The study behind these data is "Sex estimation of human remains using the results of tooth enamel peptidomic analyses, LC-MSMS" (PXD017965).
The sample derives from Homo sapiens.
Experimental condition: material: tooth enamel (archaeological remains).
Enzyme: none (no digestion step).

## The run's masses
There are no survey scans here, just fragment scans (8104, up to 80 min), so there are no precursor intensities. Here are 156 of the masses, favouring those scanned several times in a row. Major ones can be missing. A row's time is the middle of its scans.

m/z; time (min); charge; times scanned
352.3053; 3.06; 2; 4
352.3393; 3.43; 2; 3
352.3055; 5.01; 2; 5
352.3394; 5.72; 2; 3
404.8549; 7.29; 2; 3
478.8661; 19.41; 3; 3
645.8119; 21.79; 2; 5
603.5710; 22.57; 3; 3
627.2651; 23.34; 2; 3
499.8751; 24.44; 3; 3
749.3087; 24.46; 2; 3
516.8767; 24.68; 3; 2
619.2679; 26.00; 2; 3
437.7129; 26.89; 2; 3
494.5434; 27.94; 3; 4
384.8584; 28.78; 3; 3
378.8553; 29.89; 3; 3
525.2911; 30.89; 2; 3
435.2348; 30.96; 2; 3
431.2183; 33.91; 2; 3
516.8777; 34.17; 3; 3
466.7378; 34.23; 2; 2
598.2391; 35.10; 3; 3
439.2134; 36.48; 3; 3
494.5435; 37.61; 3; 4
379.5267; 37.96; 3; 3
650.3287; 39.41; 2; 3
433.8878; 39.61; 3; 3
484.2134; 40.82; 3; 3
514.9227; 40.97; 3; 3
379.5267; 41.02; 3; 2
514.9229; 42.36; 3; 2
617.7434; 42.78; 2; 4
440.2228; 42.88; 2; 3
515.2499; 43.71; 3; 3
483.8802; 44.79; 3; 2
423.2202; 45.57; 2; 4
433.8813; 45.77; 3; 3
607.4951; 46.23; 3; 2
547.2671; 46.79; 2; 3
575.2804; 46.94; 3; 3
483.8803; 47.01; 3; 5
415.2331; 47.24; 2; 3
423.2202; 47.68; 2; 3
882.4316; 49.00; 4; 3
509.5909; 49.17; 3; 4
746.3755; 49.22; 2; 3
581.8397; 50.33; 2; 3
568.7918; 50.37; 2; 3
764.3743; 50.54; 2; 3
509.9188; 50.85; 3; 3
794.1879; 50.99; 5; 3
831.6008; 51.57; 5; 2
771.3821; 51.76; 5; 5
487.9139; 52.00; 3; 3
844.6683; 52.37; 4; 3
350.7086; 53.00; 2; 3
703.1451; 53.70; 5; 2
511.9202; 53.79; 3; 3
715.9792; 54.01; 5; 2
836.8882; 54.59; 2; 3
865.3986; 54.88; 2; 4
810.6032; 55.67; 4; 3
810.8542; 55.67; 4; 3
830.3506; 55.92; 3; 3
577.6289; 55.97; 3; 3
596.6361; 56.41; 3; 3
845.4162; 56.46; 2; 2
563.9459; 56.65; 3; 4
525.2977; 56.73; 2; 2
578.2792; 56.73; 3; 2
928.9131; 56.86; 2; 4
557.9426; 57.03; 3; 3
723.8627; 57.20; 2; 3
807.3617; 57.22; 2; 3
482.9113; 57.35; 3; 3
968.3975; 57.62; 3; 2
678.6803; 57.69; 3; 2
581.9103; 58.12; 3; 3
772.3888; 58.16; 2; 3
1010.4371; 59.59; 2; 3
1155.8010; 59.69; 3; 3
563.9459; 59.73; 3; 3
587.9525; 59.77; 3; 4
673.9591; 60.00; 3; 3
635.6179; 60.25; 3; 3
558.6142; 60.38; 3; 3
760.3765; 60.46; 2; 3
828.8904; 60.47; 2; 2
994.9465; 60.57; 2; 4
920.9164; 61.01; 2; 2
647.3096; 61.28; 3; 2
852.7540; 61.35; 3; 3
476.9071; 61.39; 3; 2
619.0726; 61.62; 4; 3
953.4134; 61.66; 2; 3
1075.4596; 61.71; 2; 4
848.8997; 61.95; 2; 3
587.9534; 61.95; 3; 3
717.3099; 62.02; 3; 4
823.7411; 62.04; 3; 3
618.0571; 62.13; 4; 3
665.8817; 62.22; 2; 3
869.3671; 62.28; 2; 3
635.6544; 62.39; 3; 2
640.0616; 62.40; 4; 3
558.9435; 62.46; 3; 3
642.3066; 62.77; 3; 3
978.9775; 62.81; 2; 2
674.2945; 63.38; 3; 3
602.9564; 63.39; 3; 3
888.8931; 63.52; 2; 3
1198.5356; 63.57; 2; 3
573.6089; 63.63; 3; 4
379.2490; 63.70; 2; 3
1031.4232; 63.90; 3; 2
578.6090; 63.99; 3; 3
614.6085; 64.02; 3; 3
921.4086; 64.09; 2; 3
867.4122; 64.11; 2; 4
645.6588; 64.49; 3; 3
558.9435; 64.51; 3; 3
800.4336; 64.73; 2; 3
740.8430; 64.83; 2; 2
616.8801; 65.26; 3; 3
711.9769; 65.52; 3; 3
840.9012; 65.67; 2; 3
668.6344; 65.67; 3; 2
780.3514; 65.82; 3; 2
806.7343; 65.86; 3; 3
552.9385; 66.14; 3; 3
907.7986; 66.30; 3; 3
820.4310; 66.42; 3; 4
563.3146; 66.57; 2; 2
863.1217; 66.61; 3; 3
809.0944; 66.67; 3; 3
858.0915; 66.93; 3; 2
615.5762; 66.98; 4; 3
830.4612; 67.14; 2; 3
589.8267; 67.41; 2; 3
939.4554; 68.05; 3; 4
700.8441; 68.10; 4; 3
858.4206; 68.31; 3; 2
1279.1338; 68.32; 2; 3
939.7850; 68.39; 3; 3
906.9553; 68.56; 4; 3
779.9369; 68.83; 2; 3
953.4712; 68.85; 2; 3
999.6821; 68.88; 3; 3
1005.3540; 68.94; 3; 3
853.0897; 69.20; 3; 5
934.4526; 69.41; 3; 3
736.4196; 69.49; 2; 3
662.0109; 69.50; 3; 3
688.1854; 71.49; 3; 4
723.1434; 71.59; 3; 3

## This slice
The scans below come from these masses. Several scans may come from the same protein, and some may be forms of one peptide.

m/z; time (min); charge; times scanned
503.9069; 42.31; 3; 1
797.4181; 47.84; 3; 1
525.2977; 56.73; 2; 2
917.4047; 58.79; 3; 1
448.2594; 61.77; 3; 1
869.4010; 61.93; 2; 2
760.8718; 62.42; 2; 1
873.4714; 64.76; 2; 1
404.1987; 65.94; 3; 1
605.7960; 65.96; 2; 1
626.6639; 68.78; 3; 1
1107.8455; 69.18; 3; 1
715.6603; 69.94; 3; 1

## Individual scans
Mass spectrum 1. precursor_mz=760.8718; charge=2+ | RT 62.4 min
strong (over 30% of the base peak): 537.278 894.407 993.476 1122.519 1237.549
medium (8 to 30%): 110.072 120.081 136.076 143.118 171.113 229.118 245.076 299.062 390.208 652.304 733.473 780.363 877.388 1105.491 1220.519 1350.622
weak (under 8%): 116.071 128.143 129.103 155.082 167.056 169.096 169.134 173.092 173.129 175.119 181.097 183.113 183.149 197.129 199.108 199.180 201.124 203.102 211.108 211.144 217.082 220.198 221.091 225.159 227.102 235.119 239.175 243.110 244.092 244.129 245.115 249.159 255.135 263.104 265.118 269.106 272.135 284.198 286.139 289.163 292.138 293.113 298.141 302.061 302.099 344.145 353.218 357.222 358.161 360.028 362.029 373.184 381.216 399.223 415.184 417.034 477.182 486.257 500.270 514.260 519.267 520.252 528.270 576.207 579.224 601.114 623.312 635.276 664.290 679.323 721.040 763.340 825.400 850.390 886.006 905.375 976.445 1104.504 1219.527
Fragment ions:
175.119 y1 +R
289.163 y2 +N
390.208 y3 +T
537.278 y4 +F
652.304 y5 +D
780.363 y6 +Q
894.407 y7 +N
993.476 y8 +V
1122.519 y9 +E
1237.549 y10 +D
1350.622 y11 +I
171.113 b2 +GL
284.198 b3 +I
399.223 b4 +D
528.270 b5 +E
272.135 y2-NH3
373.184 y3-NH3
519.267 y4-H2O
520.252 y4-NH3
635.276 y5-NH3
763.340 y6-NH3
877.388 y7-NH3
976.445 y8-NH3
1104.504 y9-H2O
1105.491 y9-NH3
1219.527 y10-H2O
1220.519 y10-NH3
381.216 b4-H2O
143.118 a2
500.270 a5
201.124 int. ID-CO
217.082 int. DE-CO
229.118 int. ID
243.110 int. NQ
244.092 int. QD
245.076 int. DE
263.104 int. DF
344.145 int. DEV
358.161 int. IDE
120.081 immonium F
Suggested sequence: GLIDEVNQDFTNR
Match confidence: 99%
From: Fibrinogen alpha chain (FGA, P02671)

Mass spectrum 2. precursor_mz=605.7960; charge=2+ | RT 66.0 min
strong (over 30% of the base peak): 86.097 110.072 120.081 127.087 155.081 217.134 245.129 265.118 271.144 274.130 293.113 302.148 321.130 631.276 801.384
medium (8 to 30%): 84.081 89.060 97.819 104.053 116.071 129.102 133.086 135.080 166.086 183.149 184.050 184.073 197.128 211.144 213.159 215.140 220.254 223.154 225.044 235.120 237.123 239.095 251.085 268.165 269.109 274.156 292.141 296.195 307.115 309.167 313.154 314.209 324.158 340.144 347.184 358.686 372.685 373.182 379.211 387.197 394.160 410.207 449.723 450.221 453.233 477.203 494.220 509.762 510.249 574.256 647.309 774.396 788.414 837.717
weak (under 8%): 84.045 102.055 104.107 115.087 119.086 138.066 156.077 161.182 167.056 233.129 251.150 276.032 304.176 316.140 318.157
Fragment ions:
166.086 y1 +F
313.154 y2 +F
410.207 y3 +P
788.414 y7
155.081 b2 +GP
292.141 b3 +H
494.220 b5 +MA
631.276 b6 +H
316.140 b6²⁺
372.685 b7²⁺ +L
801.384 b8 +G
449.723 b9²⁺ +P
274.130 b3-H2O
127.087 a2
217.134 int. PF-CO
223.154 int. HL-CO
235.120 int. PH
245.129 int. PF
251.150 int. HL
268.165 int. LGP
269.109 int. HM
302.148 int. GPF
340.144 int. HMA
379.211 int. AHLG
477.203 int. HMAH
574.256 int. PHMAH
86.097 immonium L/I
104.053 immonium M
110.072 immonium H
120.081 immonium F
Suggested sequence: GPHMAHLGPFF
Match confidence: 99%
From: Enamelin (ENAM, Q9NRM1)

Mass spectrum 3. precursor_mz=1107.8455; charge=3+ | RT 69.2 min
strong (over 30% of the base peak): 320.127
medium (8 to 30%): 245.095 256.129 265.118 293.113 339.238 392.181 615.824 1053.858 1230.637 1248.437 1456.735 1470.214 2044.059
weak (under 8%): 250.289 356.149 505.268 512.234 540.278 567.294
Fragment ions: no ion series assigned
Suggested sequence: no reliable match

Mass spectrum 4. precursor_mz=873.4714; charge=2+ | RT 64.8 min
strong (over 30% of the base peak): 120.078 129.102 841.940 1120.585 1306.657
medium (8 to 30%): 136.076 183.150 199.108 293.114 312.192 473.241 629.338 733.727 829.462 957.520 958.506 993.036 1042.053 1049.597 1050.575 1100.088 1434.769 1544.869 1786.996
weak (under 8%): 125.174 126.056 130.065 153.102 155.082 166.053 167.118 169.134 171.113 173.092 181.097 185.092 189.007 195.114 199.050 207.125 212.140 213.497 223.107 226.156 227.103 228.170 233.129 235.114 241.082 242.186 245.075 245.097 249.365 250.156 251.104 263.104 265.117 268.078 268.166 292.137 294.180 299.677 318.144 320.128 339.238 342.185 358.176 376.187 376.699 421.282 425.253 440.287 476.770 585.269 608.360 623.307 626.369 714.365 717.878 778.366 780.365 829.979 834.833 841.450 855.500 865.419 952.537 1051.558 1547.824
Fragment ions:
376.187 y3 +PYP
473.241 y4 +P
629.338 y5 +R
829.462 y7 +SI
957.520 y8 +Q
1120.585 y9 +Y
1306.657 y10 +W
1434.769 y11 +K
717.878 y11²⁺
1547.824 y12 +L
199.108 b2 +TP
312.192 b3 +L
440.287 b4 +K
626.369 b5 +W
358.176 y3-H2O
181.097 b2-H2O
294.180 b3-H2O
608.360 b5-H2O
171.113 a2
167.118 int. PP-CO
195.114 int. PP
242.186 int. LK
339.238 int. PLK
136.076 immonium Y
Suggested sequence: TPLKWYQSIRPPYP
Match confidence: 99%
From: Amelogenin, X isoform (AMELX, Q99217)

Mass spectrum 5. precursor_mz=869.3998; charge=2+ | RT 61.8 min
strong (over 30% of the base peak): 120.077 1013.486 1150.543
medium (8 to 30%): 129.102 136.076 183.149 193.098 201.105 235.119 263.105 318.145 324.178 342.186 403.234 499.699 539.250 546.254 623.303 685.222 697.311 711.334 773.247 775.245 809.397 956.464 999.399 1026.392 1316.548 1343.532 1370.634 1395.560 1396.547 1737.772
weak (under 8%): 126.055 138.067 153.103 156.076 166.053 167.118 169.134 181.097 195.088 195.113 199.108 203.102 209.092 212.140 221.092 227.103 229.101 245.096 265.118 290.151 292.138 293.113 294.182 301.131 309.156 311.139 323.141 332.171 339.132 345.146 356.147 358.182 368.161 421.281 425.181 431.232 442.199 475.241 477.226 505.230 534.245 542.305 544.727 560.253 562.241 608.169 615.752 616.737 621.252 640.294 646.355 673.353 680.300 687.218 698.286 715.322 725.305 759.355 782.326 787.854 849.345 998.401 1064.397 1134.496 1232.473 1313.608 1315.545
Fragment ions:
345.146 y2 +YY
442.199 y3 +P
539.250 y4 +P
809.397 y7 +GGR
956.464 y8 +F
1013.486 y9 +G
1150.543 y10 +H
1313.608 y11 +Y
1370.634 y12 +G
759.355 y13²⁺ +F
221.092 b2 +GY
368.161 b3 +F
425.181 b4 +G
725.305 b6 +YH
782.326 b7 +G
193.098 a2
697.311 a6
136.076 immonium Y
Suggested sequence: GYFGYHGFGGRPPYY
Match confidence: 90%
From: Enamelin (ENAM, Q9NRM1)

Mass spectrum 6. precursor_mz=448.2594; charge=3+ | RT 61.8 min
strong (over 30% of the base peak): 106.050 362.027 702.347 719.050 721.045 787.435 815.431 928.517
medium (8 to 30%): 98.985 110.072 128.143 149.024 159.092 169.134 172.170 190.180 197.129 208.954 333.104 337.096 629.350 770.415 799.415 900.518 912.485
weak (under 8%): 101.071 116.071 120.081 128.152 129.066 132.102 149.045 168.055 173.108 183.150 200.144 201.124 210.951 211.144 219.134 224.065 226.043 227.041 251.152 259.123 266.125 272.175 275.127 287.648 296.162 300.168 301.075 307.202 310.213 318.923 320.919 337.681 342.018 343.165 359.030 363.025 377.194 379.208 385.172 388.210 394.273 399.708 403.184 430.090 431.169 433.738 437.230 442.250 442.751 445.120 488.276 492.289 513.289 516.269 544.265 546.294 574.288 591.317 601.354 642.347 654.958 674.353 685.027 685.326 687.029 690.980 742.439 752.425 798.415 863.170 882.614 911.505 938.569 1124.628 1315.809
Fragment ions:
106.050 y1 +S
219.134 y2 +L
300.168 b2 +WL
437.230 b3 +H
574.288 b4 +H
287.648 b4²⁺
702.347 b5 +Q
815.431 b6 +I
928.517 b7 +I
513.289 b8²⁺ +P
1124.628 b9 +V
201.124 y2-H2O
685.326 b5-NH3
343.165 b5-NH3²⁺
399.708 b6-NH3²⁺
272.175 a2
546.294 a4
674.353 a5
787.435 a6
900.518 a7
442.250 precursor-H2O³⁺
310.213 int. IPV
379.208 int. HQI
388.210 int. LHH
403.184 int. HHQ
492.289 int. HQII
516.269 int. LHHQ
101.071 immonium Q
110.072 immonium H
159.092 immonium W
Suggested sequence: WLHHQIIPVLS
Match confidence: 99%
From: Amelogenin, X isoform (AMELX, Q99217)

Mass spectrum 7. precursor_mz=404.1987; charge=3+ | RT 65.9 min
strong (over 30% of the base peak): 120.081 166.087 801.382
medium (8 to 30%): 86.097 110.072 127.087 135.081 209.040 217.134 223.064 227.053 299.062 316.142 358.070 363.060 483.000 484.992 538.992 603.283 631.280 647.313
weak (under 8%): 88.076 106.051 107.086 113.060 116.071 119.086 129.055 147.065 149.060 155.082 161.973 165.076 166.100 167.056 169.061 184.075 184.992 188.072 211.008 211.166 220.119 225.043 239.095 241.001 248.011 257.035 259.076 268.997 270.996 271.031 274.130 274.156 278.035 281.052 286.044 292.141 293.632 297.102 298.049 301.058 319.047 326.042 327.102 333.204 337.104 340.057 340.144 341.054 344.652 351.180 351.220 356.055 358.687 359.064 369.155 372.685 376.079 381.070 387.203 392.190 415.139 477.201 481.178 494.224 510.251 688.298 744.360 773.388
Same neutral mass as scan 2, at another charge and at about the same time. The peaks in common include scan 2's b2, b3, b5, b6, b6²⁺, b7²⁺, b8 and y1.
Fragment ions:
166.087 y1 +F
155.082 b2 +GP
292.141 b3 +H
494.224 b5 +MA
631.280 b6 +H
316.142 b6²⁺
744.360 b7 +L
372.685 b7²⁺
801.382 b8 +G
274.130 b3-H2O
392.190 b8-H2O²⁺
127.087 a2
603.283 a6
773.388 a8
340.144 int. HMA
477.201 int. HMAH
86.097 immonium L/I
110.072 immonium H
120.081 immonium F
Suggested sequence: GPHMAHLGPFF
Match confidence: 99%
From: Enamelin (ENAM, Q9NRM1)

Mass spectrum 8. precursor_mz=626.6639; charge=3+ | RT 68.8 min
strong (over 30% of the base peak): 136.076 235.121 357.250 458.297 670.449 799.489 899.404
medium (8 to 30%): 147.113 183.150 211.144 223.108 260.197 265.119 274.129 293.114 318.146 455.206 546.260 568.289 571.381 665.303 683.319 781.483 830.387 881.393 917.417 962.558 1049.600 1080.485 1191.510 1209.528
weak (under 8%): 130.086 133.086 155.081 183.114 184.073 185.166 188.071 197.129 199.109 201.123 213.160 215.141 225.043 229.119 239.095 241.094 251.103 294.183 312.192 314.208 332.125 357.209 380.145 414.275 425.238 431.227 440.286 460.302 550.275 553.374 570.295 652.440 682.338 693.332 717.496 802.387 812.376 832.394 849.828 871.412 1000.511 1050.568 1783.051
Fragment ions:
147.113 y1 +K
260.197 y2 +L
357.250 y3 +P
458.297 y4 +T
571.381 y5 +L
670.449 y6 +V
799.489 y7 +E
962.558 y8 +Y
1049.600 y9 +S
235.121 b2 +HP
455.206 b4 +GY
568.289 b5 +I
682.338 b6 +N
130.086 y1-NH3
440.286 y4-H2O
553.374 y5-H2O
652.440 y6-H2O
781.483 y7-H2O
274.129 b3-H2O
550.275 b5-H2O
665.303 b6-NH3
812.376 b7-NH3
899.404 b8-NH3
1191.510 b10-NH3
155.081 int. PG
183.150 int. PL-CO
185.166 int. VL-CO
197.129 int. LT-H2O
199.109 int. TP
201.123 int. EV-CO
211.144 int. PL
213.160 int. VL
215.141 int. LT
223.108 int. SY-CO
229.119 int. EV
251.103 int. SY
265.119 int. YE-CO
293.114 int. YE
294.183 int. LTP-H2O
312.192 int. LTP
314.208 int. VLT
318.146 int. PGY
380.145 int. SYE
431.227 int. PGYI
136.076 immonium Y
Suggested sequence: HPGYINFSYEVLTPLK
Match confidence: 99%
From: Amelogenin, X isoform (AMELX, Q99217)

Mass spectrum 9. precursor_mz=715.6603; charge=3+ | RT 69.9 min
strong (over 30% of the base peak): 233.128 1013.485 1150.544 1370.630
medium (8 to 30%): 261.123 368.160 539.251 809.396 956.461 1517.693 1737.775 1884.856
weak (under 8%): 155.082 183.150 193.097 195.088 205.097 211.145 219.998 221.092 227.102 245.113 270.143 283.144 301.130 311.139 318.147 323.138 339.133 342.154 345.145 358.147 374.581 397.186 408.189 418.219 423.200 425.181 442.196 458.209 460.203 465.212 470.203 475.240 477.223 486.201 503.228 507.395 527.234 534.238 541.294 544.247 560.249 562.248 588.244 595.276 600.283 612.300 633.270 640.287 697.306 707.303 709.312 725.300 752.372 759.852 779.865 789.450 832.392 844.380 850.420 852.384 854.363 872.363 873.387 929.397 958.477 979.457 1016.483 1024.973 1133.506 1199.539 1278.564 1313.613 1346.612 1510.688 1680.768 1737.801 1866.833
Compared with scan 5, this peptide measures about 407.17 Da heavier. Shared peaks include scan 5's y3, y4, y7, y8, y9, y10, y11 and y12.
Fragment ions:
345.145 y2 +YY
442.196 y3 +P
539.251 y4 +P
752.372 y6 +GR
809.396 y7 +G
956.461 y8 +F
1013.485 y9 +G
1150.544 y10 +H
1313.613 y11 +Y
1370.630 y12 +G
1517.693 y13 +F
1680.768 y14 +Y
1737.775 y15 +G
1884.856 y16 +F
261.123 b2 +PY
408.189 b3 +F
465.212 b4 +G
697.306 b12²⁺
852.384 b15²⁺ +GRP
1133.506 y10-NH3
233.128 a2
193.097 int. GY-CO
195.088 int. HG
205.097 int. FG
221.092 int. GY
283.144 int. YF-CO
301.130 int. YH
311.139 int. YF
342.154 int. HGF
368.160 int. YFG
418.219 int. FGGR
425.181 int. GYFG
Suggested sequence: PYFGYFGYHGFGGRPPYY
Match confidence: 99%
From: Enamelin (ENAM, Q9NRM1)

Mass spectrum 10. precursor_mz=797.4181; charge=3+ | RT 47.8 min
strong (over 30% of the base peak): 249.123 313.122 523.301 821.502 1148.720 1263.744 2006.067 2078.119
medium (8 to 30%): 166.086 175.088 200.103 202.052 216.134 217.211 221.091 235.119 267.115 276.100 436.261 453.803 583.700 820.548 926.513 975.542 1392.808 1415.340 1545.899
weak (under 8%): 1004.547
Fragment ions:
166.086 y1 +F
313.122 y2 +M(+15.99)
216.134 b2 +SK
523.301 b5 +AVH
821.502 b8 +KAV
1148.720 b11 +LTI
1263.744 b12 +D
1392.808 b13 +E
975.542 b19²⁺
2078.119 b21 +GA
249.123 y2-CH4SO
200.103 int. AAG
276.100 int. GAM(+15.99)
Suggested sequence: SKAVHKAVLTIDEKGTEAAGAM(+15.99)F
Match confidence: 90%
From: Alpha-1-antitrypsin (SERPINA1, P01009)

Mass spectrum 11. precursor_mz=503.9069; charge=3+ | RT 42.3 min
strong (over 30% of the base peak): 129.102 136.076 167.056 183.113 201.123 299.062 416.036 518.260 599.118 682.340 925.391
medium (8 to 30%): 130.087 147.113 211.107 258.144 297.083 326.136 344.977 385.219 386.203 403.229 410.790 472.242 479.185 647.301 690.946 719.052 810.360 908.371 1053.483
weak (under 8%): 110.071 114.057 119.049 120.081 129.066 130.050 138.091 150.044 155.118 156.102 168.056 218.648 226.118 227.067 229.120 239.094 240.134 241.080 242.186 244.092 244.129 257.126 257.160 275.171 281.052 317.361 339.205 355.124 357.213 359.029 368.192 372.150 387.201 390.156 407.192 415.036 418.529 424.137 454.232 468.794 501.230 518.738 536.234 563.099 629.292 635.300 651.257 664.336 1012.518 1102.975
Fragment ions:
147.113 y1 +K
275.171 y2 +Q
138.091 y2²⁺
403.229 y3 +Q
518.260 y4 +D
647.301 y5 +E
810.360 y6 +Y
925.391 y7 +D
1053.483 y8 +K
229.120 b2 +EV
129.102 y1-H2O
130.087 y1-NH3
257.160 y2-H2O
258.144 y2-NH3
385.219 y3-H2O
386.203 y3-NH3
501.230 y4-NH3
629.292 y5-H2O
908.371 y7-NH3
518.738 y8-NH3²⁺
211.107 b2-H2O
326.136 b3-H2O
682.340 b6-H2O
201.123 a2
357.213 int. DLK
372.150 int. DQQ
407.192 int. KDY
472.242 int. DLKD
536.234 int. KDYE
136.076 immonium Y
Suggested sequence: EVDLKDYEDQQK
Match confidence: 99%
From: Fibrinogen alpha chain (FGA, P02671)

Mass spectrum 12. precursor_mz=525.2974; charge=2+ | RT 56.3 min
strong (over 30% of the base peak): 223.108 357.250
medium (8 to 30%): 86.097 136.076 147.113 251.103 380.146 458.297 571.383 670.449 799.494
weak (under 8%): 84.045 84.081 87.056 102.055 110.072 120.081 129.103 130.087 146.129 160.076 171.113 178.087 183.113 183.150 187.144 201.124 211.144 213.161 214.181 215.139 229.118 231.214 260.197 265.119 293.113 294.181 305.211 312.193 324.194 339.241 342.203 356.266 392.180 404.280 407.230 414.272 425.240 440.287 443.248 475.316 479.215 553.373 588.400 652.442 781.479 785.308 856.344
Relative to scan 8, the neutral mass is about 828.39 Da lighter. Recurring here: scan 8's y1, y2, y3, y4, y5, y6 and y7.
Fragment ions:
147.113 y1 +K
260.197 y2 +L
357.250 y3 +P
458.297 y4 +T
571.383 y5 +L
670.449 y6 +V
799.494 y7 +E
251.103 b2 +SY
380.146 b3 +E
479.215 b4 +V
129.103 y1-H2O
130.087 y1-NH3
339.241 y3-H2O
440.287 y4-H2O
553.373 y5-H2O
652.442 y6-H2O
781.479 y7-H2O
223.108 a2
183.150 int. PL-CO
187.144 int. LT-CO
201.124 int. EV-CO
211.144 int. PL
213.161 int. VL
215.139 int. LT
229.118 int. EV
265.119 int. YE-CO
293.113 int. YE
294.181 int. LTP-H2O
312.193 int. LTP
324.194 int. EVL-H2O
342.203 int. EVL
392.180 int. YEV
443.248 int. EVLT
84.045 immonium E-H2O
84.081 immonium K-NH3
86.097 immonium L/I
102.055 immonium E
136.076 immonium Y
Suggested sequence: SYEVLTPLK
Match confidence: 99%
From: Amelogenin, X isoform (AMELX, Q99217)

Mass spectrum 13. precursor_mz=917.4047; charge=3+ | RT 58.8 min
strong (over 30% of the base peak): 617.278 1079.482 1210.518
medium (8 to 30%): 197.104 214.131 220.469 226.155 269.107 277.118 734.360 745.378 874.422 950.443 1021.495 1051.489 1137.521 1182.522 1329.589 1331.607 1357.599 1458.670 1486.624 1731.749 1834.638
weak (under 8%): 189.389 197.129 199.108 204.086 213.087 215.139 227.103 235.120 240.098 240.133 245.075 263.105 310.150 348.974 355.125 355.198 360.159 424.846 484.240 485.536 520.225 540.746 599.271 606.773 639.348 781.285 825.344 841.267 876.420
Fragment ions:
520.225 y4
617.278 y5 +P
745.378 y6 +K
874.422 y7 +E
1021.495 y8 +F
214.131 b2 +GR
734.360 b6
950.443 b8 +SE
1079.482 b9 +E
1210.518 b10 +M
1357.599 b11 +F
1486.624 b12 +E
245.075 y2-H2O
599.271 y5-H2O
197.104 b2-NH3
1051.489 a9
1182.522 a10
1329.589 a11
226.155 int. KP
263.105 int. DF
277.118 int. FE
355.198 int. EKP
484.240 int. PKEE
Suggested sequence: GRPPYYSEEMFEQDFEKPKEED
Match confidence: 99%
From: Enamelin (ENAM, Q9NRM1)

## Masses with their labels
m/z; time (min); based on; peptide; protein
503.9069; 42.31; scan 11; EVDLKDYEDQQK; FGA
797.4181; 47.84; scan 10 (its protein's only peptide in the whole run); SKAVHKAVLTIDEKGTEAAGAM(+15.99)F; SERPINA1 (rests on one peptide)
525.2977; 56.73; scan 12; SYEVLTPLK; AMELX
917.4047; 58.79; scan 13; GRPPYYSEEMFEQDFEKPKEED; ENAM
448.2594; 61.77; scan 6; WLHHQIIPVLS; AMELX
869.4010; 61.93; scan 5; GYFGYHGFGGRPPYY; ENAM
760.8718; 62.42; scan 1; GLIDEVNQDFTNR; FGA
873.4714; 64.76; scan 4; TPLKWYQSIRPPYP; AMELX
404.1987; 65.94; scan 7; GPHMAHLGPFF; ENAM
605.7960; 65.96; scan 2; GPHMAHLGPFF; ENAM
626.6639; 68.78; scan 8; HPGYINFSYEVLTPLK; AMELX
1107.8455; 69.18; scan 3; unknown; -
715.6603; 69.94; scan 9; PYFGYFGYHGFGGRPPYY; ENAM

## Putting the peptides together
- Scans 1 and 11: 2 peptides of Fibrinogen alpha chain (FGA, P02671). These scans cover residues 72-84 and 191-202 of its 866 residues.
- Scans 2, 5, 7, 9 and 13: 4 peptides of Enamelin (ENAM, Q9NRM1). These scans cover residues 68-78 and 198-231 of its 1142 residues.
- Scans 4, 6, 8 and 12: 4 peptides of Amelogenin, X isoform (AMELX, Q99217). These scans cover residues 25-50 and 60-70 of its 191 residues.